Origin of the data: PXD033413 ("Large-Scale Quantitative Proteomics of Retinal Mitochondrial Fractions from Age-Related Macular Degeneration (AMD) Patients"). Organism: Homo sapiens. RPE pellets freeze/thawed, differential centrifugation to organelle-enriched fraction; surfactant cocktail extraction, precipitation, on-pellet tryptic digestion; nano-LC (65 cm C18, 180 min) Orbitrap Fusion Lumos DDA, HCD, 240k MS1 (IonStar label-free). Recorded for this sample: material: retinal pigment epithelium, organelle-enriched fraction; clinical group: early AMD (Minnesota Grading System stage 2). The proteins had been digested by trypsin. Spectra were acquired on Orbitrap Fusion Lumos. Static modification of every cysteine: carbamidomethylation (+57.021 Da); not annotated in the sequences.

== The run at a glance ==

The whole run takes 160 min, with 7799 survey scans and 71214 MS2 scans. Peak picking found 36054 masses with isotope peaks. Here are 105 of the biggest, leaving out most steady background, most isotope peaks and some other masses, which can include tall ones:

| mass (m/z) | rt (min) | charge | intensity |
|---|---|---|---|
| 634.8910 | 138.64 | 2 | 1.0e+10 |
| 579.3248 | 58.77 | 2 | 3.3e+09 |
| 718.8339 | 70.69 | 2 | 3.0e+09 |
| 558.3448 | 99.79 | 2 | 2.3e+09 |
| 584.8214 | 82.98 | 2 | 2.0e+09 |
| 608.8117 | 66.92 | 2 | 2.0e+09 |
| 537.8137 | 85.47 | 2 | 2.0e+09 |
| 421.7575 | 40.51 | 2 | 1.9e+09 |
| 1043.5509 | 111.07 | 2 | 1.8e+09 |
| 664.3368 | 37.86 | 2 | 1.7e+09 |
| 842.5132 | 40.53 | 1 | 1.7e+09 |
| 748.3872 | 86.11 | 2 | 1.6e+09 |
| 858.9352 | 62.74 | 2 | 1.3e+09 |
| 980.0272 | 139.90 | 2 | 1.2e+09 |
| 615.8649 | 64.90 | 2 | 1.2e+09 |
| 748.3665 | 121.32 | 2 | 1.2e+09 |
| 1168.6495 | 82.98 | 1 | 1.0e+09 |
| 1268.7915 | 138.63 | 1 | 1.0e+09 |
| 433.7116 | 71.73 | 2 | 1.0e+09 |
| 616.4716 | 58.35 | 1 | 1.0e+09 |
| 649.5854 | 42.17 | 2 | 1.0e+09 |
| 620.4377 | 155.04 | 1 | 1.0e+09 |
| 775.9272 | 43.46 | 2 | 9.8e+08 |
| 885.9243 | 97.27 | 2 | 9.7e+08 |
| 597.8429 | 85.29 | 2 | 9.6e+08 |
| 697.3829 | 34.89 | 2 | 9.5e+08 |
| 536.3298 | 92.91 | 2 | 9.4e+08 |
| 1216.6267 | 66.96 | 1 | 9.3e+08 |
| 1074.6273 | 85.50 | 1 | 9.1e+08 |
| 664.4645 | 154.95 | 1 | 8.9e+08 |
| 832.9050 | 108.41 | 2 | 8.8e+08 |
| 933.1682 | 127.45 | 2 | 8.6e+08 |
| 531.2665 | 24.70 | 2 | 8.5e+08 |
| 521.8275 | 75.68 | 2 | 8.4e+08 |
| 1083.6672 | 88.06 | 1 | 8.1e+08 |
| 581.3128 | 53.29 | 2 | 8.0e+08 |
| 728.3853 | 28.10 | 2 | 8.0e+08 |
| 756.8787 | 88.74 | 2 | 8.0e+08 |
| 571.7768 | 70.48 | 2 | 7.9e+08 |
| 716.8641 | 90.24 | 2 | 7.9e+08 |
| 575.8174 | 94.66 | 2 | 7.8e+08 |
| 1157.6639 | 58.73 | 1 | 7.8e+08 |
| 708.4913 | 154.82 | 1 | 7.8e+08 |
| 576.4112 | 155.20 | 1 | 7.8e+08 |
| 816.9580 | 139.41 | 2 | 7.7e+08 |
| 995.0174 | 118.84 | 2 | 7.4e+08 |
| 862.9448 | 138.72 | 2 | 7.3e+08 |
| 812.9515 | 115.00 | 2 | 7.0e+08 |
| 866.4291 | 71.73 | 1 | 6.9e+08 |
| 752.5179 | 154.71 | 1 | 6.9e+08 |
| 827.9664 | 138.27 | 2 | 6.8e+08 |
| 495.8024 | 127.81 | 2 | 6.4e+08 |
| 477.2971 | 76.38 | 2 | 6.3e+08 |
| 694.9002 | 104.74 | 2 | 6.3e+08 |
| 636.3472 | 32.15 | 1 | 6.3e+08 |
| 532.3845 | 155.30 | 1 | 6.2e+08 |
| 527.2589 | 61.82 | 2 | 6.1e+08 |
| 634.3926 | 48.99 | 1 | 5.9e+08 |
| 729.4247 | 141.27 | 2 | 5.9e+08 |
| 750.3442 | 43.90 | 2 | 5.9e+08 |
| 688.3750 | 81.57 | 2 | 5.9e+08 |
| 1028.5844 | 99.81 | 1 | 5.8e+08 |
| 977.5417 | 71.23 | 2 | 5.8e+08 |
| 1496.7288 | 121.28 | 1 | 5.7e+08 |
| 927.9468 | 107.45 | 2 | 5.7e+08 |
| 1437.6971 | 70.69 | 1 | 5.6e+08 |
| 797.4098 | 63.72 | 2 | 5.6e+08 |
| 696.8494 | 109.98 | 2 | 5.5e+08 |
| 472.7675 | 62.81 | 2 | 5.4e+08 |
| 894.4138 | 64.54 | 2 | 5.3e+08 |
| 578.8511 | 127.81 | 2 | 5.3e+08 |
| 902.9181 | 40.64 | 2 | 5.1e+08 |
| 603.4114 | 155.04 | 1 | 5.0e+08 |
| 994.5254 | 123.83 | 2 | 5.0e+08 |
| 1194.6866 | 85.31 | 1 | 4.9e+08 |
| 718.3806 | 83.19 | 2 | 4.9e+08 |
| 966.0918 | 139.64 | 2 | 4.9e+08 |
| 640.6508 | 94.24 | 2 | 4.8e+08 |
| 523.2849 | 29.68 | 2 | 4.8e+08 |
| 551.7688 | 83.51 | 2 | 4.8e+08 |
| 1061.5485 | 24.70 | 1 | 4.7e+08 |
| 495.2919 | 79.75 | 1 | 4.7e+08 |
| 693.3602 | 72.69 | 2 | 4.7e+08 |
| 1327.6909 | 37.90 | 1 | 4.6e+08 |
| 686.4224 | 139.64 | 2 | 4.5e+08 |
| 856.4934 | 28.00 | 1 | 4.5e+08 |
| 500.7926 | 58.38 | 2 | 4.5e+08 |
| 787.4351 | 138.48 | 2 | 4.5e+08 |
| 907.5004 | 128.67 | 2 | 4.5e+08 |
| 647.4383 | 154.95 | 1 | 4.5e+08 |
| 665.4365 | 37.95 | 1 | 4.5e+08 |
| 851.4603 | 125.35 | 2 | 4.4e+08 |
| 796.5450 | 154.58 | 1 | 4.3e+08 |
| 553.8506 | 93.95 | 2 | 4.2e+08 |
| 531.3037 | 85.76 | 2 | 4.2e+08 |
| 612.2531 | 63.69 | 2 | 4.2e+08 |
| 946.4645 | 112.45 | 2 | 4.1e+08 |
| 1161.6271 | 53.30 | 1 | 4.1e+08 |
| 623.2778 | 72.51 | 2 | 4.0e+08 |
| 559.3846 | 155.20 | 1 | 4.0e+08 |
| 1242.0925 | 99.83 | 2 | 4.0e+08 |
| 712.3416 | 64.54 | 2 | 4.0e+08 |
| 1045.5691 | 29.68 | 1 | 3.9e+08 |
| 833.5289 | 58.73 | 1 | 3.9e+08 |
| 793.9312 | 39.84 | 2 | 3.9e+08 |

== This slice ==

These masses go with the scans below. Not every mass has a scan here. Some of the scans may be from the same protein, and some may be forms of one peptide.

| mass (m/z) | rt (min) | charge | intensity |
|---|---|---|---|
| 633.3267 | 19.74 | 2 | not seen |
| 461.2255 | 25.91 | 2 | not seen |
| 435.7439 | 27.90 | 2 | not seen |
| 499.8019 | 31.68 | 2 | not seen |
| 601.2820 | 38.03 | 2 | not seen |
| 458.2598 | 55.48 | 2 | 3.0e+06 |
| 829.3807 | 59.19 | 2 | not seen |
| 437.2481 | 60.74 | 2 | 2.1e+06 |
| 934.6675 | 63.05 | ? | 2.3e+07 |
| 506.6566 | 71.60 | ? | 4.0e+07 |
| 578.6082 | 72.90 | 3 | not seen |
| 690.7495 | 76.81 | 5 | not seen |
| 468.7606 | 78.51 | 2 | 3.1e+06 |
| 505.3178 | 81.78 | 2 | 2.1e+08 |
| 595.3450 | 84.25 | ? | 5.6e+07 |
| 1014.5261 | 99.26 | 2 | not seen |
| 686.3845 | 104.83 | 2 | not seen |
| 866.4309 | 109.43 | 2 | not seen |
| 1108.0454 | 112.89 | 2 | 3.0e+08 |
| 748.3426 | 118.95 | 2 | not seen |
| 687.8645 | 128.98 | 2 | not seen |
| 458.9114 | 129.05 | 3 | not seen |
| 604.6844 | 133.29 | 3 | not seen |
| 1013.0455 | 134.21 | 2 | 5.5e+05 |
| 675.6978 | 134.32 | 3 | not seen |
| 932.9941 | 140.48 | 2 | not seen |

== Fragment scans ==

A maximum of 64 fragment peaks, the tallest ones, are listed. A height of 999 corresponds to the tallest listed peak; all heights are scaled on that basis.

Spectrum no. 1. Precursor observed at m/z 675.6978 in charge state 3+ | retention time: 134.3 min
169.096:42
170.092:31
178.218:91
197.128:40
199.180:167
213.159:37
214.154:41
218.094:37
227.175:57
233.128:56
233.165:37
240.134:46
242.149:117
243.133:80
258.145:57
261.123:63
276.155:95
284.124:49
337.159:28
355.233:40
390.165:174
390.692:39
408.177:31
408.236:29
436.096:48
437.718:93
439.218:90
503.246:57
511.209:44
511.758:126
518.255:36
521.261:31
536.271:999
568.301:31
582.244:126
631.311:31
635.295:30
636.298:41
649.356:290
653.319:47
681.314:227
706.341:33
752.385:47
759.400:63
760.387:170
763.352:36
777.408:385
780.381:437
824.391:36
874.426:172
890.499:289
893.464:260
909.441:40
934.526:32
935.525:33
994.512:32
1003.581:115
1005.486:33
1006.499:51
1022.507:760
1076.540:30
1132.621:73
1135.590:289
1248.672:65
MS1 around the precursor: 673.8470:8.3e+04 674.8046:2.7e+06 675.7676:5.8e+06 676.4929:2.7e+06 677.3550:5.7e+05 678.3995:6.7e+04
ID: NMGAHAVVLELLQIPYEK
Est. probability: 0.99
Source protein: Inositol 1,4,5-trisphosphate-gated calcium channel ITPR1 (ITPR1, Q14643)
Marked peaks:
169.096:42 = unassigned
170.092:31 = unassigned
178.218:91 = unassigned
197.128:40 = unassigned
199.180:167 = int LL-CO
213.159:37 = int VL
214.154:41 = int LQ-CO
218.094:37 = a2
227.175:57 = int LL
233.128:56 = int PY-CO
233.165:37 = unassigned
240.134:46 = unassigned
242.149:117 = int LQ
243.133:80 = int LE
258.145:57 = y2-H2O
261.123:63 = int PY
276.155:95 = y2
284.124:49 = unassigned
337.159:28 = int GAHA
355.233:40 = int LLQ
390.165:174 = int PYE
390.692:39 = b8^2
408.177:31 = unassigned
408.236:29 = unassigned
436.096:48 = unassigned
437.718:93 = unassigned
439.218:90 = y3
503.246:57 = b10-NH3^2
511.209:44 = b5
511.758:126 = b10^2
518.255:36 = y4-H2O
521.261:31 = unassigned
536.271:999 = y4
568.301:31 = b11^2
582.244:126 = b6
631.311:31 = unassigned
635.295:30 = unassigned
636.298:41 = unassigned
649.356:290 = y5
653.319:47 = a7
681.314:227 = b7
706.341:33 = unassigned
752.385:47 = a8
759.400:63 = y6-H2O
760.387:170 = y6-NH3
763.352:36 = b8-NH3
777.408:385 = y6
780.381:437 = b8
824.391:36 = unassigned
874.426:172 = unassigned
890.499:289 = y7
893.464:260 = b9
909.441:40 = unassigned
934.526:32 = unassigned
935.525:33 = unassigned
994.512:32 = a10
1003.581:115 = y8
1005.486:33 = b10-NH3
1006.499:51 = unassigned
1022.507:760 = b10
1076.540:30 = unassigned
1132.621:73 = y9
1135.590:289 = b11
1248.672:65 = b12

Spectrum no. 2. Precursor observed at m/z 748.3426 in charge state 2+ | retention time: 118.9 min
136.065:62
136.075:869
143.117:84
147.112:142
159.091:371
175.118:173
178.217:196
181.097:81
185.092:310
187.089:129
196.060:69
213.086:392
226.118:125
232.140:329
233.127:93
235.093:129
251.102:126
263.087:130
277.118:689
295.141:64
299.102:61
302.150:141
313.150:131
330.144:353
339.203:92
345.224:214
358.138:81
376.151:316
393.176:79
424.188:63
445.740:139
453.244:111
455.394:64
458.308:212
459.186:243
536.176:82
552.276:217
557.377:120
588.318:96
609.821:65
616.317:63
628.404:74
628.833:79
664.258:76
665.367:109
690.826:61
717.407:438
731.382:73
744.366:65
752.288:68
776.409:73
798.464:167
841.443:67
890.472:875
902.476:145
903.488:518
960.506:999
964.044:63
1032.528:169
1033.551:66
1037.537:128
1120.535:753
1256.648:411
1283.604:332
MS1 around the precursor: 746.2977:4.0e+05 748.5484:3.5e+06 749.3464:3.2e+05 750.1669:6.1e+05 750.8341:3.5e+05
ID: DPYCGWCVLLGR
Est. probability: 0.99
Source protein: Plexin-B1 (PLXNB1, O43157)
Marked peaks:
136.065:62 = unassigned
136.075:869 = immonium Y
143.117:84 = unassigned
147.112:142 = unassigned
159.091:371 = immonium W
175.118:173 = y1
178.217:196 = unassigned
181.097:81 = unassigned
185.092:310 = a2
187.089:129 = unassigned
196.060:69 = unassigned
213.086:392 = b2
226.118:125 = unassigned
232.140:329 = y2
233.127:93 = unassigned
235.093:129 = unassigned
251.102:126 = unassigned
263.087:130 = unassigned
277.118:689 = unassigned
295.141:64 = unassigned
299.102:61 = unassigned
302.150:141 = unassigned
313.150:131 = unassigned
330.144:353 = unassigned
339.203:92 = unassigned
345.224:214 = y3
358.138:81 = b3-H2O
376.151:316 = b3
393.176:79 = unassigned
424.188:63 = unassigned
445.740:139 = unassigned
453.244:111 = unassigned
455.394:64 = unassigned
458.308:212 = y4
459.186:243 = unassigned
536.176:82 = b4
552.276:217 = unassigned
557.377:120 = y5
588.318:96 = unassigned
609.821:65 = unassigned
616.317:63 = unassigned
628.404:74 = unassigned
628.833:79 = unassigned
664.258:76 = int PYCGW
665.367:109 = unassigned
690.826:61 = y11^2
717.407:438 = y6
731.382:73 = unassigned
744.366:65 = unassigned
752.288:68 = unassigned
776.409:73 = unassigned
798.464:167 = unassigned
841.443:67 = unassigned
890.472:875 = unassigned
902.476:145 = unassigned
903.488:518 = y7
960.506:999 = y8
964.044:63 = unassigned
1032.528:169 = unassigned
1033.551:66 = unassigned
1037.537:128 = unassigned
1120.535:753 = y9
1256.648:411 = unassigned
1283.604:332 = y10

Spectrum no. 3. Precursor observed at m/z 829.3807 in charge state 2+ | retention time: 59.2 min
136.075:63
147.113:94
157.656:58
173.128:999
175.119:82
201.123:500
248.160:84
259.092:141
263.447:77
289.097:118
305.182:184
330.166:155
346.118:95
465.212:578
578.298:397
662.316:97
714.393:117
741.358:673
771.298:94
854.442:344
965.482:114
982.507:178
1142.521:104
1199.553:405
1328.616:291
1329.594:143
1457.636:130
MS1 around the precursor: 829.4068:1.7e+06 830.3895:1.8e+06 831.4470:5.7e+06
ID: SLEEGCQIYLCGTK
Est. probability: 0.99
Source protein: Ras-related protein Rab-24 (RAB24, Q969Q5)
Marked peaks:
136.075:63 = immonium Y
147.113:94 = y1
157.656:58 = unassigned
173.128:999 = a2
175.119:82 = unassigned
201.123:500 = b2
248.160:84 = y2
259.092:141 = int EE
263.447:77 = unassigned
289.097:118 = int CQ
305.182:184 = y3
330.166:155 = b3
346.118:95 = int GCQ
465.212:578 = y4
578.298:397 = y5
662.316:97 = unassigned
714.393:117 = unassigned
741.358:673 = y6
771.298:94 = unassigned
854.442:344 = y7
965.482:114 = y8-NH3
982.507:178 = y8
1142.521:104 = unassigned
1199.553:405 = y10
1328.616:291 = unassigned
1329.594:143 = unassigned
1457.636:130 = y12

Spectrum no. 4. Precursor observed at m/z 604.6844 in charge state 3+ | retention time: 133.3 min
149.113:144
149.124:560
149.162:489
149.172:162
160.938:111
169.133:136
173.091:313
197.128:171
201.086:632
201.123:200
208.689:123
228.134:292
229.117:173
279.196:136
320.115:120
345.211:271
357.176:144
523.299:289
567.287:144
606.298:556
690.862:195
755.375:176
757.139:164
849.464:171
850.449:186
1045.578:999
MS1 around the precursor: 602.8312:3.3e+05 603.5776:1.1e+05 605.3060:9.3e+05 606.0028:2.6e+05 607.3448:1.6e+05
ID: none found

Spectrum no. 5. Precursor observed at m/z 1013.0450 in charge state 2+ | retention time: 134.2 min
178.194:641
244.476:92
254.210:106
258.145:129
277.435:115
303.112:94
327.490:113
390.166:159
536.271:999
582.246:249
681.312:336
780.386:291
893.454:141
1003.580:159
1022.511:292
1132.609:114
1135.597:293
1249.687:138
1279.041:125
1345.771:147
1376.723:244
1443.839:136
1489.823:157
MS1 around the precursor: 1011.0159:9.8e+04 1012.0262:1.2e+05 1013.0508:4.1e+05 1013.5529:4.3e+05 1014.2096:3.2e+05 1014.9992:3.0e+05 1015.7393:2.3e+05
The same neutral mass as scan 1, at another charge and at about the same time. Recurring here: that scan's b7, b8, b9, b10, b11, y4, y8 and y9.
ID: NMGAHAVVLELLQIPYEK
Est. probability: 0.99
Source protein: Inositol 1,4,5-trisphosphate-gated calcium channel ITPR1 (ITPR1, Q14643)
Marked peaks:
178.194:641 = unassigned
244.476:92 = unassigned
254.210:106 = unassigned
258.145:129 = y2-H2O
277.435:115 = unassigned
303.112:94 = b3
327.490:113 = unassigned
390.166:159 = int PYE
536.271:999 = y4
582.246:249 = b6
681.312:336 = b7
780.386:291 = b8
893.454:141 = b9
1003.580:159 = y8
1022.511:292 = b10
1132.609:114 = y9
1135.597:293 = b11
1249.687:138 = unassigned
1279.041:125 = unassigned
1345.771:147 = unassigned
1376.723:244 = b13
1443.839:136 = y12
1489.823:157 = b14

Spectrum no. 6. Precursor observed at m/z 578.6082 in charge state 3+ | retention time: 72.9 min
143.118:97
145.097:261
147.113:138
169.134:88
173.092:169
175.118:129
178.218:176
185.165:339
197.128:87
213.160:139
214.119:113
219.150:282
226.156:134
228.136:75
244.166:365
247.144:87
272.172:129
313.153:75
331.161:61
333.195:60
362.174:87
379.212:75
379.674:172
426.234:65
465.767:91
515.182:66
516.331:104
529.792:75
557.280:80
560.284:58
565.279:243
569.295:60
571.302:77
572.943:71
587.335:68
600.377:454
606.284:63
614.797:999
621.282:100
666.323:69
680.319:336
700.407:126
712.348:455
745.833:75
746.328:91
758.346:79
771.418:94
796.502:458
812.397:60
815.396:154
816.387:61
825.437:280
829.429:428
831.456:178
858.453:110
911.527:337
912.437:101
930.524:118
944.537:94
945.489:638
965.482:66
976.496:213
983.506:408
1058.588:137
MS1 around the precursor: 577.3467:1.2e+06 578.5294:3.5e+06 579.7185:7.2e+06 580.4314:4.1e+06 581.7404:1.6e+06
ID: RVFITD[Dehydrated]DFHDMMPK
Est. probability: 0.35
Lower-ranked matches: RVFITDD[Dehydrated]FHDMMPK 0.35; RVFIT[Dehydrated]DDFHDMMPK 0.20
Source protein: Endoplasmin (HSP90B1, P14625)
Marked peaks for the first candidate:
143.118:97 = unassigned
145.097:261 = unassigned
147.113:138 = y1
169.134:88 = unassigned
173.092:169 = unassigned
175.118:129 = unassigned
178.218:176 = unassigned
185.165:339 = unassigned
197.128:87 = unassigned
213.160:139 = unassigned
214.119:113 = unassigned
219.150:282 = unassigned
226.156:134 = y2-H2O
228.136:75 = unassigned
244.166:365 = y2
247.144:87 = unassigned
272.172:129 = unassigned
313.153:75 = unassigned
331.161:61 = unassigned
333.195:60 = unassigned
362.174:87 = unassigned
379.212:75 = unassigned
379.674:172 = y6^2
426.234:65 = unassigned
465.767:91 = unassigned
515.182:66 = int HDMM
516.331:104 = b4
529.792:75 = unassigned
557.280:80 = b9^2
560.284:58 = unassigned
565.279:243 = unassigned
569.295:60 = unassigned
571.302:77 = unassigned
572.943:71 = precursor-NH3^3
587.335:68 = unassigned
600.377:454 = unassigned
606.284:63 = b10-NH3^2
614.797:999 = b10^2
621.282:100 = y5
666.323:69 = unassigned
680.319:336 = b11^2
700.407:126 = unassigned
712.348:455 = unassigned
745.833:75 = b12^2
746.328:91 = b12^2 iso1
758.346:79 = y6
771.418:94 = unassigned
796.502:458 = unassigned
812.397:60 = b7-NH3
815.396:154 = unassigned
816.387:61 = unassigned
825.437:280 = unassigned
829.429:428 = b7
831.456:178 = unassigned
858.453:110 = unassigned
911.527:337 = unassigned
912.437:101 = unassigned
930.524:118 = unassigned
944.537:94 = unassigned
945.489:638 = unassigned
965.482:66 = unassigned
976.496:213 = b8
983.506:408 = unassigned
1058.588:137 = unassigned

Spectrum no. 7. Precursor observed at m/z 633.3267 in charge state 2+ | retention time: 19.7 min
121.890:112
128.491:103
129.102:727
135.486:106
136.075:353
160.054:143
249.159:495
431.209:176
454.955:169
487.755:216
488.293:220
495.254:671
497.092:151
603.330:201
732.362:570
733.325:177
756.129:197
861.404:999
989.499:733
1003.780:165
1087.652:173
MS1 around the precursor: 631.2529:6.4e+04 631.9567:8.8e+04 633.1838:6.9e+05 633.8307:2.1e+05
ID: YLKEEDANRK
Est. probability: 0.99
Source protein: Cell adhesion molecule 2 (CADM2, Q8N3J6)
Marked peaks:
121.890:112 = unassigned
128.491:103 = unassigned
129.102:727 = y1-H2O
135.486:106 = unassigned
136.075:353 = immonium Y
160.054:143 = unassigned
249.159:495 = a2
431.209:176 = y7^2
454.955:169 = unassigned
487.755:216 = unassigned
488.293:220 = y4
495.254:671 = y8^2
497.092:151 = unassigned
603.330:201 = unassigned
732.362:570 = y6
733.325:177 = unassigned
756.129:197 = unassigned
861.404:999 = y7
989.499:733 = y8
1003.780:165 = unassigned
1087.652:173 = unassigned

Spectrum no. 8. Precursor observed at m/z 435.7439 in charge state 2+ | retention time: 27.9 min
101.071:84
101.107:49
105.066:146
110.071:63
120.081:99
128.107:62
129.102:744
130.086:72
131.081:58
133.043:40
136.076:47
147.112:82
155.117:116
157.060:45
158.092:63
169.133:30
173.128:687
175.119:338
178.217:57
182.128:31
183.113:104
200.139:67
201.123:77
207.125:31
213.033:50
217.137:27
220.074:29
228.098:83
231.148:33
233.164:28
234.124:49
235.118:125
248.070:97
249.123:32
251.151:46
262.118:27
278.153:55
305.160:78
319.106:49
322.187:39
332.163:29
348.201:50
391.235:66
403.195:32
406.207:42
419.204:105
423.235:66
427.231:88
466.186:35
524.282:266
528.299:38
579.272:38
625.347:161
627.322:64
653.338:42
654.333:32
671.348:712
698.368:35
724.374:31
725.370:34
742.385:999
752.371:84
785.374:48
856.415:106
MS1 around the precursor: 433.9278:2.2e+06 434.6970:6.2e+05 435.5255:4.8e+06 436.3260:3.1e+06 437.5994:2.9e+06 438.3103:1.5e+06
ID: KAFTTFR
Est. probability: 0.99
Source protein: Inositol 1,4,5-trisphosphate-gated calcium channel ITPR1 (ITPR1, Q14643)
Marked peaks:
101.071:84 = unassigned
101.107:49 = a1
105.066:146 = unassigned
110.071:63 = unassigned
120.081:99 = immonium F
128.107:62 = unassigned
129.102:744 = unassigned
130.086:72 = unassigned
131.081:58 = unassigned
133.043:40 = unassigned
136.076:47 = unassigned
147.112:82 = unassigned
155.117:116 = unassigned
157.060:45 = unassigned
158.092:63 = y1-NH3
169.133:30 = unassigned
173.128:687 = unassigned
175.119:338 = y1
178.217:57 = unassigned
182.128:31 = b2-H2O
183.113:104 = b2-NH3
200.139:67 = b2
201.123:77 = unassigned
207.125:31 = unassigned
213.033:50 = unassigned
217.137:27 = unassigned
220.074:29 = unassigned
228.098:83 = unassigned
231.148:33 = unassigned
233.164:28 = unassigned
234.124:49 = unassigned
235.118:125 = unassigned
248.070:97 = unassigned
249.123:32 = int FT
251.151:46 = unassigned
262.118:27 = unassigned
278.153:55 = unassigned
305.160:78 = y2-NH3
319.106:49 = unassigned
322.187:39 = y2
332.163:29 = unassigned
348.201:50 = unassigned
391.235:66 = unassigned
403.195:32 = unassigned
406.207:42 = y3-NH3
419.204:105 = unassigned
423.235:66 = y3
427.231:88 = precursor-NH3^2
466.186:35 = unassigned
524.282:266 = y4
528.299:38 = unassigned
579.272:38 = unassigned
625.347:161 = unassigned
627.322:64 = unassigned
653.338:42 = y5-H2O
654.333:32 = unassigned
671.348:712 = y5
698.368:35 = unassigned
724.374:31 = y6-H2O
725.370:34 = unassigned
742.385:999 = y6
752.371:84 = unassigned
785.374:48 = unassigned
856.415:106 = unassigned
Probable second peptide in the scan: TVSCACPHLMK (3+, m/z 435.20): y1 147.112, b2 201.123, y2 278.153, y3 391.235, y4 528.299, y5 625.347, y6 785.374, y7 856.415

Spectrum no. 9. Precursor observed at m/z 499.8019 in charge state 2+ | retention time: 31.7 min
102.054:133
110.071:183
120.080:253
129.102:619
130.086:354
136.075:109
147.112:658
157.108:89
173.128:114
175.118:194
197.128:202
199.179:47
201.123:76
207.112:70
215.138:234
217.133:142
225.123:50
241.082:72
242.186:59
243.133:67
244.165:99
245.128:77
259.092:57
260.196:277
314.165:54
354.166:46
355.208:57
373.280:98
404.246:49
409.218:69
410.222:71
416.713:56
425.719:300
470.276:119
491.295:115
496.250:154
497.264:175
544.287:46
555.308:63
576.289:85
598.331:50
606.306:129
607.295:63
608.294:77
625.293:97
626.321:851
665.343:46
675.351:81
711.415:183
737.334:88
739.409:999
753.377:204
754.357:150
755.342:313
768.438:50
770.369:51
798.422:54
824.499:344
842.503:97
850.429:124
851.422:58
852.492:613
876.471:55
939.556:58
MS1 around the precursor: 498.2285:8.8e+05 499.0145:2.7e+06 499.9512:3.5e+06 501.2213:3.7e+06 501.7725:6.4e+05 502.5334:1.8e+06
ID: RPTAAELLK
Est. probability: 0.99
Source protein: STE20/SPS1-related proline-alanine-rich protein kinase (STK39, Q9UEW8)
Marked peaks:
102.054:133 = immonium E
110.071:183 = unassigned
120.080:253 = unassigned
129.102:619 = y1-H2O
130.086:354 = y1-NH3
136.075:109 = unassigned
147.112:658 = y1
157.108:89 = unassigned
173.128:114 = unassigned
175.118:194 = unassigned
197.128:202 = unassigned
199.179:47 = unassigned
201.123:76 = unassigned
207.112:70 = unassigned
215.138:234 = int EL-CO
217.133:142 = unassigned
225.123:50 = int EL-H2O
241.082:72 = unassigned
242.186:59 = y2-H2O
243.133:67 = int EL
244.165:99 = unassigned
245.128:77 = unassigned
259.092:57 = unassigned
260.196:277 = y2
314.165:54 = unassigned
354.166:46 = unassigned
355.208:57 = b3
373.280:98 = y3
404.246:49 = unassigned
409.218:69 = b4-NH3
410.222:71 = unassigned
416.713:56 = unassigned
425.719:300 = unassigned
470.276:119 = unassigned
491.295:115 = unassigned
496.250:154 = unassigned
497.264:175 = unassigned
544.287:46 = unassigned
555.308:63 = unassigned
576.289:85 = unassigned
598.331:50 = a6
606.306:129 = unassigned
607.295:63 = unassigned
608.294:77 = unassigned
625.293:97 = unassigned
626.321:851 = b6
665.343:46 = unassigned
675.351:81 = unassigned
711.415:183 = a7
737.334:88 = unassigned
739.409:999 = b7
753.377:204 = unassigned
754.357:150 = unassigned
755.342:313 = unassigned
768.438:50 = unassigned
770.369:51 = unassigned
798.422:54 = unassigned
824.499:344 = a8
842.503:97 = y8
850.429:124 = unassigned
851.422:58 = unassigned
852.492:613 = b8
876.471:55 = unassigned
939.556:58 = unassigned

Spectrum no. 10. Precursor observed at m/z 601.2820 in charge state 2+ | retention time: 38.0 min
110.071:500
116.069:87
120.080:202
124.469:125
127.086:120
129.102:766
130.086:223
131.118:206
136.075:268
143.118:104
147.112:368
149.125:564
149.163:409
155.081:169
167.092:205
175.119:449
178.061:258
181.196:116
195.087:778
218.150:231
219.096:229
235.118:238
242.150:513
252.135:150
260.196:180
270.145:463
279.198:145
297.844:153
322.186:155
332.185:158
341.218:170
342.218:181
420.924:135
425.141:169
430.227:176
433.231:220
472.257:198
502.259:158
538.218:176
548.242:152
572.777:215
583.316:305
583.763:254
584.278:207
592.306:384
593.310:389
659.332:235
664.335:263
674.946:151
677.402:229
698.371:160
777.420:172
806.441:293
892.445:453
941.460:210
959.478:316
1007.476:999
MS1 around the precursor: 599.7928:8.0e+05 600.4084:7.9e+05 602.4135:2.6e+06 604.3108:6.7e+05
ID: GHDDIVNFER
Est. probability: 0.99
Source protein: Pleckstrin homology domain-containing family A member 7 (PLEKHA7, Q6IQ23)
Marked peaks:
110.071:500 = immonium H
116.069:87 = unassigned
120.080:202 = immonium F
124.469:125 = unassigned
127.086:120 = unassigned
129.102:766 = unassigned
130.086:223 = unassigned
131.118:206 = unassigned
136.075:268 = unassigned
143.118:104 = unassigned
147.112:368 = unassigned
149.125:564 = unassigned
149.163:409 = unassigned
155.081:169 = unassigned
167.092:205 = a2
175.119:449 = y1
178.061:258 = unassigned
181.196:116 = unassigned
195.087:778 = b2
218.150:231 = unassigned
219.096:229 = unassigned
235.118:238 = unassigned
242.150:513 = unassigned
252.135:150 = unassigned
260.196:180 = unassigned
270.145:463 = unassigned
279.198:145 = unassigned
297.844:153 = unassigned
322.186:155 = unassigned
332.185:158 = unassigned
341.218:170 = unassigned
342.218:181 = unassigned
420.924:135 = unassigned
425.141:169 = b4
430.227:176 = unassigned
433.231:220 = unassigned
472.257:198 = unassigned
502.259:158 = unassigned
538.218:176 = b5
548.242:152 = y4-NH3
572.777:215 = y9^2
583.316:305 = unassigned
583.763:254 = unassigned
584.278:207 = unassigned
592.306:384 = unassigned
593.310:389 = unassigned
659.332:235 = unassigned
664.335:263 = y5
674.946:151 = unassigned
677.402:229 = unassigned
698.371:160 = unassigned
777.420:172 = y6
806.441:293 = unassigned
892.445:453 = y7
941.460:210 = unassigned
959.478:316 = unassigned
1007.476:999 = y8

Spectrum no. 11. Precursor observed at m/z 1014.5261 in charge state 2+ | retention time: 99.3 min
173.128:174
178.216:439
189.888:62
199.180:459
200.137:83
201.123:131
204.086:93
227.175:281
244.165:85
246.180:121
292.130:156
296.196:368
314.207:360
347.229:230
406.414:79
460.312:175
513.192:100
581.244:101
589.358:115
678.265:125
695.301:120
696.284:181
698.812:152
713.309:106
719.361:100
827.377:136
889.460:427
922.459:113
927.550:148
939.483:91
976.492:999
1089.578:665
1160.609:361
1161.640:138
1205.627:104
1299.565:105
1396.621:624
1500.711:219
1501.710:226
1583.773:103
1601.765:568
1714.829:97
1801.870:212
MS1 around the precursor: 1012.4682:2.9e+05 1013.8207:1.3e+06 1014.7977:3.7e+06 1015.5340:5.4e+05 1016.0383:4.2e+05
ID: LISLTD[Dehydrated]ENALSGNEELTVK
Est. probability: 0.75
Lower-ranked matches: LISLTDE[Dehydrated]NALSGNEELTVK 0.15
Source protein: Endoplasmin (HSP90B1, P14625)
Marked peaks for the first candidate:
173.128:174 = int IS-CO
178.216:439 = unassigned
189.888:62 = unassigned
199.180:459 = a2
200.137:83 = unassigned
201.123:131 = int IS
204.086:93 = unassigned
227.175:281 = b2
244.165:85 = unassigned
246.180:121 = y2
292.130:156 = unassigned
296.196:368 = b3-H2O
314.207:360 = b3
347.229:230 = y3
406.414:79 = unassigned
460.312:175 = y4
513.192:100 = unassigned
581.244:101 = unassigned
589.358:115 = y5
678.265:125 = unassigned
695.301:120 = unassigned
696.284:181 = unassigned
698.812:152 = unassigned
713.309:106 = unassigned
719.361:100 = unassigned
827.377:136 = unassigned
889.460:427 = y8
922.459:113 = b9-NH3
927.550:148 = unassigned
939.483:91 = b9
976.492:999 = y9
1089.578:665 = y10
1160.609:361 = y11
1161.640:138 = unassigned
1205.627:104 = unassigned
1299.565:105 = unassigned
1396.621:624 = unassigned
1500.711:219 = y14
1501.710:226 = y14 iso1
1583.773:103 = y15-H2O
1601.765:568 = y15
1714.829:97 = y16
1801.870:212 = y17

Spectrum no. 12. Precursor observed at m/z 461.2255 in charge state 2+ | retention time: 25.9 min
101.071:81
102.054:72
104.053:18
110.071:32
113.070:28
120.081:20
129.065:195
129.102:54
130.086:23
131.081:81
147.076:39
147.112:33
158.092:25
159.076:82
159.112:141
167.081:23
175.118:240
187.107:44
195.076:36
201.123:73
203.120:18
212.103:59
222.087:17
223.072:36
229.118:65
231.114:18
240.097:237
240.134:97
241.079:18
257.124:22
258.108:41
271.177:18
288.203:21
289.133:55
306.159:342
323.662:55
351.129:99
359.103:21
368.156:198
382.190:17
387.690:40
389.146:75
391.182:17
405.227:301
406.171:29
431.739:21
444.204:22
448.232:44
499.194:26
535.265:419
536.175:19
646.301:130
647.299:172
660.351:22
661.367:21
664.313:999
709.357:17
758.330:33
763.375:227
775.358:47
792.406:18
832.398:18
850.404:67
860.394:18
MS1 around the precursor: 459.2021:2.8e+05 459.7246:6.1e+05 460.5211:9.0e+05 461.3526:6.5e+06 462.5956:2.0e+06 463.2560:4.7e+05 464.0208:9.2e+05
ID: ASVESCIR
Est. probability: 0.99
Source protein: Inositol 1,4,5-trisphosphate-gated calcium channel ITPR1 (ITPR1, Q14643) (or a close relative)
Marked peaks:
101.071:81 = unassigned
102.054:72 = immonium E
104.053:18 = unassigned
110.071:32 = unassigned
113.070:28 = unassigned
120.081:20 = unassigned
129.065:195 = unassigned
129.102:54 = unassigned
130.086:23 = unassigned
131.081:81 = a2
147.076:39 = unassigned
147.112:33 = unassigned
158.092:25 = y1-NH3
159.076:82 = b2
159.112:141 = int SV-CO
167.081:23 = unassigned
175.118:240 = y1
187.107:44 = int SV
195.076:36 = unassigned
201.123:73 = int VE-CO
203.120:18 = unassigned
212.103:59 = unassigned
222.087:17 = unassigned
223.072:36 = unassigned
229.118:65 = int VE
231.114:18 = unassigned
240.097:237 = unassigned
240.134:97 = b3-H2O
241.079:18 = unassigned
257.124:22 = unassigned
258.108:41 = unassigned
271.177:18 = y2-NH3
288.203:21 = y2
289.133:55 = unassigned
306.159:342 = unassigned
323.662:55 = unassigned
351.129:99 = unassigned
359.103:21 = unassigned
368.156:198 = unassigned
382.190:17 = y6^2
387.690:40 = unassigned
389.146:75 = unassigned
391.182:17 = unassigned
405.227:301 = unassigned
406.171:29 = unassigned
431.739:21 = unassigned
444.204:22 = unassigned
448.232:44 = y3
499.194:26 = unassigned
535.265:419 = y4
536.175:19 = unassigned
646.301:130 = y5-H2O
647.299:172 = unassigned
660.351:22 = unassigned
661.367:21 = unassigned
664.313:999 = y5
709.357:17 = unassigned
758.330:33 = unassigned
763.375:227 = y6
775.358:47 = unassigned
792.406:18 = unassigned
832.398:18 = y7-H2O
850.404:67 = y7
860.394:18 = unassigned

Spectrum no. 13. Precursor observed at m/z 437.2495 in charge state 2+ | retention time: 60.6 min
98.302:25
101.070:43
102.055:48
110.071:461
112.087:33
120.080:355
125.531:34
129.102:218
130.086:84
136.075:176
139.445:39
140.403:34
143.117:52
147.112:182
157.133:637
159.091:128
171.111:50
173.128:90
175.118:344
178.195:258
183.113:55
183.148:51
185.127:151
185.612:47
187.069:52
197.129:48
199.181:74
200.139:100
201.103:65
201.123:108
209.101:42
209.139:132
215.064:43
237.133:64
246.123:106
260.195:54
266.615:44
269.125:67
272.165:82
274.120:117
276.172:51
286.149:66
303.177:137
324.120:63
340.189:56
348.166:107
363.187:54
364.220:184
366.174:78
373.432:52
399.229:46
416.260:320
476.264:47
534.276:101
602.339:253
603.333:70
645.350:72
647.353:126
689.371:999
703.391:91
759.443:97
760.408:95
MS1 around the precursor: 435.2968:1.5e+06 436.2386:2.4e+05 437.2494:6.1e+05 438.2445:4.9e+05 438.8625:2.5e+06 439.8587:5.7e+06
ID: ALSWLQR
Est. probability: 0.98
Source protein: Transmembrane protein 179B (TMEM179B, Q7Z7N9)
Marked peaks:
98.302:25 = unassigned
101.070:43 = immonium Q
102.055:48 = unassigned
110.071:461 = unassigned
112.087:33 = immonium R-NH3
120.080:355 = unassigned
125.531:34 = unassigned
129.102:218 = unassigned
130.086:84 = unassigned
136.075:176 = unassigned
139.445:39 = unassigned
140.403:34 = unassigned
143.117:52 = unassigned
147.112:182 = unassigned
157.133:637 = a2
159.091:128 = immonium W
171.111:50 = unassigned
173.128:90 = unassigned
175.118:344 = y1
178.195:258 = unassigned
183.113:55 = unassigned
183.148:51 = unassigned
185.127:151 = b2
185.612:47 = unassigned
187.069:52 = unassigned
197.129:48 = unassigned
199.181:74 = unassigned
200.139:100 = unassigned
201.103:65 = unassigned
201.123:108 = unassigned
209.101:42 = unassigned
209.139:132 = unassigned
215.064:43 = unassigned
237.133:64 = unassigned
246.123:106 = unassigned
260.195:54 = unassigned
266.615:44 = unassigned
269.125:67 = unassigned
272.165:82 = unassigned
274.120:117 = unassigned
276.172:51 = unassigned
286.149:66 = y2-NH3
303.177:137 = y2
324.120:63 = unassigned
340.189:56 = unassigned
348.166:107 = unassigned
363.187:54 = unassigned
364.220:184 = unassigned
366.174:78 = unassigned
373.432:52 = unassigned
399.229:46 = unassigned
416.260:320 = y3
476.264:47 = unassigned
534.276:101 = unassigned
602.339:253 = y4
603.333:70 = unassigned
645.350:72 = unassigned
647.353:126 = unassigned
689.371:999 = y5
703.391:91 = unassigned
759.443:97 = unassigned
760.408:95 = unassigned

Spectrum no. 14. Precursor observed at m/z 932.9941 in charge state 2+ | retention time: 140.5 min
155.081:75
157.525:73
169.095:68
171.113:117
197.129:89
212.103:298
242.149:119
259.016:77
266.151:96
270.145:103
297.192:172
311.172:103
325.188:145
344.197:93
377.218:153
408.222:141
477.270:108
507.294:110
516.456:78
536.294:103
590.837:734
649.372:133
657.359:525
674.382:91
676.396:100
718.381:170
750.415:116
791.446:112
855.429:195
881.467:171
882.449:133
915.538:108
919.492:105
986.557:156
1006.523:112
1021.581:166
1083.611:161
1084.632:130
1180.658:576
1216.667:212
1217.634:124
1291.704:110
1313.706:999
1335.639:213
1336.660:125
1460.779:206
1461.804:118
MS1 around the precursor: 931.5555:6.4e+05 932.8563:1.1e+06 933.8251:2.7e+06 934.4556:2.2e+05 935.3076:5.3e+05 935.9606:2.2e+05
ID: IGAYFPPLSLEELRPY
Est. probability: 0.90
Source protein: Lipase maturation factor 1 (LMF1, Q96S06)
Marked peaks:
155.081:75 = unassigned
157.525:73 = unassigned
169.095:68 = unassigned
171.113:117 = b2
197.129:89 = unassigned
212.103:298 = unassigned
242.149:119 = b3
259.016:77 = unassigned
266.151:96 = unassigned
270.145:103 = unassigned
297.192:172 = unassigned
311.172:103 = unassigned
325.188:145 = unassigned
344.197:93 = unassigned
377.218:153 = unassigned
408.222:141 = unassigned
477.270:108 = unassigned
507.294:110 = unassigned
516.456:78 = unassigned
536.294:103 = unassigned
590.837:734 = unassigned
649.372:133 = unassigned
657.359:525 = y11^2
674.382:91 = unassigned
676.396:100 = unassigned
718.381:170 = unassigned
750.415:116 = unassigned
791.446:112 = unassigned
855.429:195 = unassigned
881.467:171 = unassigned
882.449:133 = unassigned
915.538:108 = unassigned
919.492:105 = y7
986.557:156 = unassigned
1006.523:112 = y8
1021.581:166 = unassigned
1083.611:161 = unassigned
1084.632:130 = unassigned
1180.658:576 = unassigned
1216.667:212 = y10
1217.634:124 = unassigned
1291.704:110 = unassigned
1313.706:999 = y11
1335.639:213 = unassigned
1336.660:125 = unassigned
1460.779:206 = y12
1461.804:118 = unassigned

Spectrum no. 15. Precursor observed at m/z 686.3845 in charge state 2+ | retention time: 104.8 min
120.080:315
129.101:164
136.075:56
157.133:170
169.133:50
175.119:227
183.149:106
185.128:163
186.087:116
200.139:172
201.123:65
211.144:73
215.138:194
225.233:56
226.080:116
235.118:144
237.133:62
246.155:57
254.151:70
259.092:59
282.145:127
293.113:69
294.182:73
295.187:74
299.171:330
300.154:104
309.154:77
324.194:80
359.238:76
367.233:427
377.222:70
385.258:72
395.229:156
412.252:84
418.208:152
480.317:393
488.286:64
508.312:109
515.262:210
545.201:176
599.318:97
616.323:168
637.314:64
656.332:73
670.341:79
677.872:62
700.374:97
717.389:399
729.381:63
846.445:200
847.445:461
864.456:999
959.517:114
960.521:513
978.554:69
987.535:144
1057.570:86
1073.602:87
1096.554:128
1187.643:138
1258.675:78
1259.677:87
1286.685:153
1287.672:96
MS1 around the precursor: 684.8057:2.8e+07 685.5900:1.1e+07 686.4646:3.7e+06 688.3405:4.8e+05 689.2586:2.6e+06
ID: no peptide assigned

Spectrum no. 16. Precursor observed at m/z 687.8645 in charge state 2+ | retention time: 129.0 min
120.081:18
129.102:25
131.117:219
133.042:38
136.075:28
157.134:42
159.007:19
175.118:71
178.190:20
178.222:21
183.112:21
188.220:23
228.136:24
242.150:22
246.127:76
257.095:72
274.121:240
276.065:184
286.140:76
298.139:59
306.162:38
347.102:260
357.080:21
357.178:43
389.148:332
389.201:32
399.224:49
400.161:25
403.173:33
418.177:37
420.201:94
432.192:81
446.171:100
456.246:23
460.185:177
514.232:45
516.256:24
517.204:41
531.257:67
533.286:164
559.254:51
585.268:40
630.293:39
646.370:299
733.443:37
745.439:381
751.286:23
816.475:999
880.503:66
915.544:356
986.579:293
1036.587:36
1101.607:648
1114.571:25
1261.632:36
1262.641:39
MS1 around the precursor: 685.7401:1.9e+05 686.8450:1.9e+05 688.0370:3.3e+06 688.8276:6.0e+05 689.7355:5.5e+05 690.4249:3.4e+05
ID: LCDAVAVLLNMR
Est. probability: 0.99
Source protein: Lanosterol synthase (LSS, P48449)
Marked peaks:
120.081:18 = unassigned
129.102:25 = unassigned
131.117:219 = unassigned
133.042:38 = immonium C(cam)
136.075:28 = unassigned
157.134:42 = unassigned
159.007:19 = unassigned
175.118:71 = y1
178.190:20 = unassigned
178.222:21 = unassigned
183.112:21 = unassigned
188.220:23 = unassigned
228.136:24 = int LN
242.150:22 = int AVA
246.127:76 = a2
257.095:72 = unassigned
274.121:240 = b2
276.065:184 = int CD
286.140:76 = int DAV
298.139:59 = unassigned
306.162:38 = y2
347.102:260 = int CDA
357.080:21 = unassigned
357.178:43 = int DAVA
389.148:332 = b3
389.201:32 = unassigned
399.224:49 = unassigned
400.161:25 = unassigned
403.173:33 = y3-NH3
418.177:37 = unassigned
420.201:94 = y3
432.192:81 = a4
446.171:100 = int CDAV
456.246:23 = unassigned
460.185:177 = b4
514.232:45 = unassigned
516.256:24 = y4-NH3
517.204:41 = unassigned
531.257:67 = a5
533.286:164 = y4
559.254:51 = b5
585.268:40 = unassigned
630.293:39 = b6
646.370:299 = y5
733.443:37 = unassigned
745.439:381 = y6
751.286:23 = unassigned
816.475:999 = y7
880.503:66 = unassigned
915.544:356 = y8
986.579:293 = y9
1036.587:36 = unassigned
1101.607:648 = y10
1114.571:25 = unassigned
1261.632:36 = y11
1262.641:39 = y11 iso1

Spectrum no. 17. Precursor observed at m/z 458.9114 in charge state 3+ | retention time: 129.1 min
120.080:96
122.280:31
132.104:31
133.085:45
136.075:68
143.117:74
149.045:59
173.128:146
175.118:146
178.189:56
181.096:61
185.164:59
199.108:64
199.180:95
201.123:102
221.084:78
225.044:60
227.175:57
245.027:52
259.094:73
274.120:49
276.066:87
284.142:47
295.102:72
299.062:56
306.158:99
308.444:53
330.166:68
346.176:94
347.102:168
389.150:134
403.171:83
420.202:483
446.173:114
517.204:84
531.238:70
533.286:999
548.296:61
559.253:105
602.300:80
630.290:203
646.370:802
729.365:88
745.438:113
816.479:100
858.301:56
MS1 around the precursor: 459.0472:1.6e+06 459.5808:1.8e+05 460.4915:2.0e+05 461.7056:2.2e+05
The same neutral mass as scan 16, in a different charge state and at about the same time. Shared peaks include that scan's b6, y1, y2, y3, y4, y5, y6 and y7.
ID: LCDAVAVLLNMR
Est. probability: 0.99
Source protein: Lanosterol synthase (LSS, P48449)
Marked peaks:
120.080:96 = unassigned
122.280:31 = unassigned
132.104:31 = unassigned
133.085:45 = unassigned
136.075:68 = unassigned
143.117:74 = unassigned
149.045:59 = unassigned
173.128:146 = unassigned
175.118:146 = y1
178.189:56 = unassigned
181.096:61 = unassigned
185.164:59 = unassigned
199.108:64 = unassigned
199.180:95 = int LL-CO
201.123:102 = unassigned
221.084:78 = unassigned
225.044:60 = unassigned
227.175:57 = int LL
245.027:52 = unassigned
259.094:73 = unassigned
274.120:49 = b2
276.066:87 = int CD
284.142:47 = unassigned
295.102:72 = unassigned
299.062:56 = unassigned
306.158:99 = y2
308.444:53 = unassigned
330.166:68 = unassigned
346.176:94 = unassigned
347.102:168 = int CDA
389.150:134 = b3
403.171:83 = y3-NH3
420.202:483 = y3
446.173:114 = int CDAV
517.204:84 = unassigned
531.238:70 = unassigned
533.286:999 = y4
548.296:61 = unassigned
559.253:105 = b5
602.300:80 = a6
630.290:203 = b6
646.370:802 = y5
729.365:88 = b7
745.438:113 = y6
816.479:100 = y7
858.301:56 = unassigned

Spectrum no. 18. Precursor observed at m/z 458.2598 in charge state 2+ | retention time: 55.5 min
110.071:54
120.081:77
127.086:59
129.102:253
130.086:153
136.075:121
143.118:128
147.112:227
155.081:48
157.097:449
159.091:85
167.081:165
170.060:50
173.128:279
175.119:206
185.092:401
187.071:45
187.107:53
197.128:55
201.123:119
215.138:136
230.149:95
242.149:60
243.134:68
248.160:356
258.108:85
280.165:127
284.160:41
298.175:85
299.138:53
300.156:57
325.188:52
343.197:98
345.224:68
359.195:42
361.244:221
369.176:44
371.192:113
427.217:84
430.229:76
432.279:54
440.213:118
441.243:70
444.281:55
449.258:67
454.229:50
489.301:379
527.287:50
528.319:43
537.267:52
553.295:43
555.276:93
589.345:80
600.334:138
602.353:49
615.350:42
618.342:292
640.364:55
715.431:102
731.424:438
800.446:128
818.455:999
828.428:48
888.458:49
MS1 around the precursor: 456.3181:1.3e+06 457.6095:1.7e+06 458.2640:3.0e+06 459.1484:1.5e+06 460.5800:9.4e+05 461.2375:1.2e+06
ID: ALEGTLPSK
Est. probability: 0.80
Source protein: Zinc finger protein 469 (ZNF469, Q96JG9), if the peptide is right
Marked peaks:
110.071:54 = unassigned
120.081:77 = unassigned
127.086:59 = unassigned
129.102:253 = y1-H2O
130.086:153 = y1-NH3
136.075:121 = unassigned
143.118:128 = unassigned
147.112:227 = y1
155.081:48 = unassigned
157.097:449 = unassigned
159.091:85 = unassigned
167.081:165 = unassigned
170.060:50 = unassigned
173.128:279 = unassigned
175.119:206 = unassigned
185.092:401 = unassigned
187.071:45 = unassigned
187.107:53 = unassigned
197.128:55 = unassigned
201.123:119 = unassigned
215.138:136 = unassigned
230.149:95 = unassigned
242.149:60 = unassigned
243.134:68 = unassigned
248.160:356 = unassigned
258.108:85 = unassigned
280.165:127 = unassigned
284.160:41 = unassigned
298.175:85 = unassigned
299.138:53 = unassigned
300.156:57 = unassigned
325.188:52 = unassigned
343.197:98 = a4
345.224:68 = unassigned
359.195:42 = unassigned
361.244:221 = unassigned
369.176:44 = unassigned
371.192:113 = b4
427.217:84 = unassigned
430.229:76 = unassigned
432.279:54 = unassigned
440.213:118 = unassigned
441.243:70 = unassigned
444.281:55 = y4
449.258:67 = precursor-H2O^2
454.229:50 = b5-H2O
489.301:379 = unassigned
527.287:50 = unassigned
528.319:43 = unassigned
537.267:52 = unassigned
553.295:43 = unassigned
555.276:93 = unassigned
589.345:80 = unassigned
600.334:138 = unassigned
602.353:49 = y6
615.350:42 = unassigned
618.342:292 = unassigned
640.364:55 = unassigned
715.431:102 = unassigned
731.424:438 = unassigned
800.446:128 = unassigned
818.455:999 = unassigned
828.428:48 = unassigned
888.458:49 = unassigned

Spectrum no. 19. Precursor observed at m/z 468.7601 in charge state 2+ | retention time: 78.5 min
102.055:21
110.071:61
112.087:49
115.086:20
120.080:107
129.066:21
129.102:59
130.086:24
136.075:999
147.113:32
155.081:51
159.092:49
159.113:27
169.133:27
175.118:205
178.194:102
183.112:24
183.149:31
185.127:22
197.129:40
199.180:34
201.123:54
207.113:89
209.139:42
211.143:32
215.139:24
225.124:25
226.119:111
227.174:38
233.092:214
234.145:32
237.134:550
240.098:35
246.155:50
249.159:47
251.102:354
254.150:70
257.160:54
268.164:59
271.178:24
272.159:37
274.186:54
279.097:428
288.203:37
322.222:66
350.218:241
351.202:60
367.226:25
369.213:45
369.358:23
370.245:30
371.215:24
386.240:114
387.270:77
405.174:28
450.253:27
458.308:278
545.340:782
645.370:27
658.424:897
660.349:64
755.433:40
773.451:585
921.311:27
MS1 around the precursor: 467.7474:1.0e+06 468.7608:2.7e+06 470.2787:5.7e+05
ID: YDLSALVR
Est. probability: 0.99
Source protein: Cation-independent mannose-6-phosphate receptor (IGF2R, P11717)
Marked peaks:
102.055:21 = unassigned
110.071:61 = unassigned
112.087:49 = immonium R-NH3
115.086:20 = unassigned
120.080:107 = unassigned
129.066:21 = unassigned
129.102:59 = unassigned
130.086:24 = unassigned
136.075:999 = immonium Y
147.113:32 = unassigned
155.081:51 = unassigned
159.092:49 = unassigned
159.113:27 = unassigned
169.133:27 = unassigned
175.118:205 = y1
178.194:102 = unassigned
183.112:24 = int LS-H2O
183.149:31 = unassigned
185.127:22 = int AL
197.129:40 = unassigned
199.180:34 = unassigned
201.123:54 = int LS
207.113:89 = unassigned
209.139:42 = unassigned
211.143:32 = unassigned
215.139:24 = unassigned
225.124:25 = unassigned
226.119:111 = unassigned
227.174:38 = unassigned
233.092:214 = unassigned
234.145:32 = unassigned
237.134:550 = unassigned
240.098:35 = unassigned
246.155:50 = unassigned
249.159:47 = unassigned
251.102:354 = a2
254.150:70 = int LSA-H2O
257.160:54 = y2-NH3
268.164:59 = unassigned
271.178:24 = unassigned
272.159:37 = int LSA
274.186:54 = y2
279.097:428 = b2
288.203:37 = unassigned
322.222:66 = unassigned
350.218:241 = unassigned
351.202:60 = unassigned
367.226:25 = unassigned
369.213:45 = unassigned
369.358:23 = unassigned
370.245:30 = y3-NH3
371.215:24 = unassigned
386.240:114 = unassigned
387.270:77 = y3
405.174:28 = unassigned
450.253:27 = unassigned
458.308:278 = y4
545.340:782 = y5
645.370:27 = unassigned
658.424:897 = y6
660.349:64 = unassigned
755.433:40 = y7-H2O
773.451:585 = y7
921.311:27 = unassigned

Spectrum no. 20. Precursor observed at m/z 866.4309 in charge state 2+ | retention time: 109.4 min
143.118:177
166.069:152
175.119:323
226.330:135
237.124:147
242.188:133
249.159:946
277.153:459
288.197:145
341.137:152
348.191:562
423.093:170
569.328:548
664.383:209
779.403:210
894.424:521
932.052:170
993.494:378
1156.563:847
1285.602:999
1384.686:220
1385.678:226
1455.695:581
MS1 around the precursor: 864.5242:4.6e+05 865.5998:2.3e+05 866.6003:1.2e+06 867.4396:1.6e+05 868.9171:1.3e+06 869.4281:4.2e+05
ID: YIAVEYVDDTQFLR
Est. probability: 0.99
Source protein: HLA class I histocompatibility antigen, alpha chain F (HLA-F, P30511)
Marked peaks:
143.118:177 = unassigned
166.069:152 = unassigned
175.119:323 = y1
226.330:135 = unassigned
237.124:147 = unassigned
242.188:133 = unassigned
249.159:946 = a2
277.153:459 = b2
288.197:145 = y2
341.137:152 = unassigned
348.191:562 = b3
423.093:170 = unassigned
569.328:548 = unassigned
664.383:209 = y5
779.403:210 = y6
894.424:521 = y7
932.052:170 = unassigned
993.494:378 = y8
1156.563:847 = y9
1285.602:999 = y10
1384.686:220 = y11
1385.678:226 = y11 iso1
1455.695:581 = y12

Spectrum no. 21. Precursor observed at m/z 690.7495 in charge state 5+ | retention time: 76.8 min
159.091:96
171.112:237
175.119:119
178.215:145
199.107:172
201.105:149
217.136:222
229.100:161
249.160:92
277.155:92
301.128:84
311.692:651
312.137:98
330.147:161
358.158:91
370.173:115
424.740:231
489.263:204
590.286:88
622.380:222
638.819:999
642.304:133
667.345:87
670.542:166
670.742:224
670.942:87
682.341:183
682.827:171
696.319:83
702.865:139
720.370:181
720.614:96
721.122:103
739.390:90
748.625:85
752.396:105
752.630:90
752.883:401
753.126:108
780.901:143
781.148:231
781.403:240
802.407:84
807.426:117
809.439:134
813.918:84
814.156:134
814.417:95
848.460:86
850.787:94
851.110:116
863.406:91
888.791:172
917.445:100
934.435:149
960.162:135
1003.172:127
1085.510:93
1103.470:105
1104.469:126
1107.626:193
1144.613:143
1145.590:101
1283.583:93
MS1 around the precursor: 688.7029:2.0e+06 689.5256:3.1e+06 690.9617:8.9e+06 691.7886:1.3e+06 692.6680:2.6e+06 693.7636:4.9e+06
ID: TPMLEDVDEGGIRPWHLVKPSDEPEPPRPR
Est. probability: 0.99
Source protein: Plexin-B1 (PLXNB1, O43157)
Marked peaks:
159.091:96 = immonium W
171.112:237 = a2
175.119:119 = y1
178.215:145 = unassigned
199.107:172 = b2
201.105:149 = int PM-CO
217.136:222 = unassigned
229.100:161 = int PM
249.160:92 = unassigned
277.155:92 = unassigned
301.128:84 = unassigned
311.692:651 = y5^2
312.137:98 = b3-H2O
330.147:161 = b3
358.158:91 = int LED
370.173:115 = unassigned
424.740:231 = y7^2
489.263:204 = y8^2
590.286:88 = y10^2
622.380:222 = y5
638.819:999 = y11^2
642.304:133 = unassigned
667.345:87 = unassigned
670.542:166 = y29^5
670.742:224 = y29^5 iso1
670.942:87 = y29^5 iso2
682.341:183 = unassigned
682.827:171 = unassigned
696.319:83 = unassigned
702.865:139 = y12^2
720.370:181 = unassigned
720.614:96 = unassigned
721.122:103 = unassigned
739.390:90 = unassigned
748.625:85 = unassigned
752.396:105 = y13^2
752.630:90 = unassigned
752.883:401 = unassigned
753.126:108 = unassigned
780.901:143 = unassigned
781.148:231 = unassigned
781.403:240 = unassigned
802.407:84 = unassigned
807.426:117 = y21^3
809.439:134 = unassigned
813.918:84 = unassigned
814.156:134 = unassigned
814.417:95 = unassigned
848.460:86 = y7
850.787:94 = unassigned
851.110:116 = unassigned
863.406:91 = unassigned
888.791:172 = y23^3
917.445:100 = b16^2
934.435:149 = unassigned
960.162:135 = y25^3
1003.172:127 = y26^3
1085.510:93 = unassigned
1103.470:105 = unassigned
1104.469:126 = unassigned
1107.626:193 = unassigned
1144.613:143 = y19-H2O^2
1145.590:101 = unassigned
1283.583:93 = unassigned

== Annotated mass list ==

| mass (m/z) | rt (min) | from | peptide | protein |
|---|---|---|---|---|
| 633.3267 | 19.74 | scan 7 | YLKEEDANRK | CADM2 |
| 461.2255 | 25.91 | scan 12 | ASVESCIR | ITPR1 (or a close relative) |
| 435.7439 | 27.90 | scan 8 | KAFTTFR | ITPR1 |
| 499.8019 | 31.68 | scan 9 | RPTAAELLK | STK39 |
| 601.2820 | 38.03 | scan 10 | GHDDIVNFER | PLEKHA7 |
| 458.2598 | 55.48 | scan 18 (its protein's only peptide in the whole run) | ALEGTLPSK (uncertain) | ZNF469, if the peptide is right (rests on one peptide) |
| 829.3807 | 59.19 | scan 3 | SLEEGCQIYLCGTK | RAB24 |
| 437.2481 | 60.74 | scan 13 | ALSWLQR | TMEM179B |
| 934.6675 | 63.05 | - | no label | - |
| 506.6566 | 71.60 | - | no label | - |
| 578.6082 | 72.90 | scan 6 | RVFITD[Dehydrated]DFHDMMPK (site uncertain) | HSP90B1 |
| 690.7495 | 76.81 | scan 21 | TPMLEDVDEGGIRPWHLVKPSDEPEPPRPR | PLXNB1 |
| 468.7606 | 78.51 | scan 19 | YDLSALVR | IGF2R |
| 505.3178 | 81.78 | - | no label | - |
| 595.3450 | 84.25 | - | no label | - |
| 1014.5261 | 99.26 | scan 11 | LISLTD[Dehydrated]ENALSGNEELTVK (site uncertain) | HSP90B1 |
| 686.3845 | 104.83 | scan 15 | no label | - |
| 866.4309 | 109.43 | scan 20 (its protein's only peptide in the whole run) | YIAVEYVDDTQFLR | HLA-F (rests on one peptide) |
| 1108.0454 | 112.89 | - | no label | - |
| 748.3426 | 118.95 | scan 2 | DPYCGWCVLLGR | PLXNB1 |
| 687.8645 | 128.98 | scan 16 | LCDAVAVLLNMR | LSS |
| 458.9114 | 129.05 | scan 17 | LCDAVAVLLNMR | LSS |
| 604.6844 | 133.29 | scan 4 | no label | - |
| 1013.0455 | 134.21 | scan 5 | NMGAHAVVLELLQIPYEK | ITPR1 |
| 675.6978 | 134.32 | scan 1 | NMGAHAVVLELLQIPYEK | ITPR1 |
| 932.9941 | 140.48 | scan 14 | IGAYFPPLSLEELRPY | LMF1 |

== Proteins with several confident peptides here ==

- Scans 1, 5, 8 and 12: 3 peptides of Inositol 1,4,5-trisphosphate-gated calcium channel ITPR1 (ITPR1, Q14643). These scans cover residues 1217-1234, 1540-1547 and 1933-1939 of its 2758 residues. 1 of the peptides could also come from a close relative.
- Scans 2 and 21: 2 peptides of Plexin-B1 (PLXNB1, O43157). These scans cover residues 496-507 and 1870-1899 of its 2135 residues.
- Scans 6 and 11: 2 peptides of Endoplasmin (HSP90B1, P14625). These scans cover residues 117-135 and 415-428 of its 803 residues.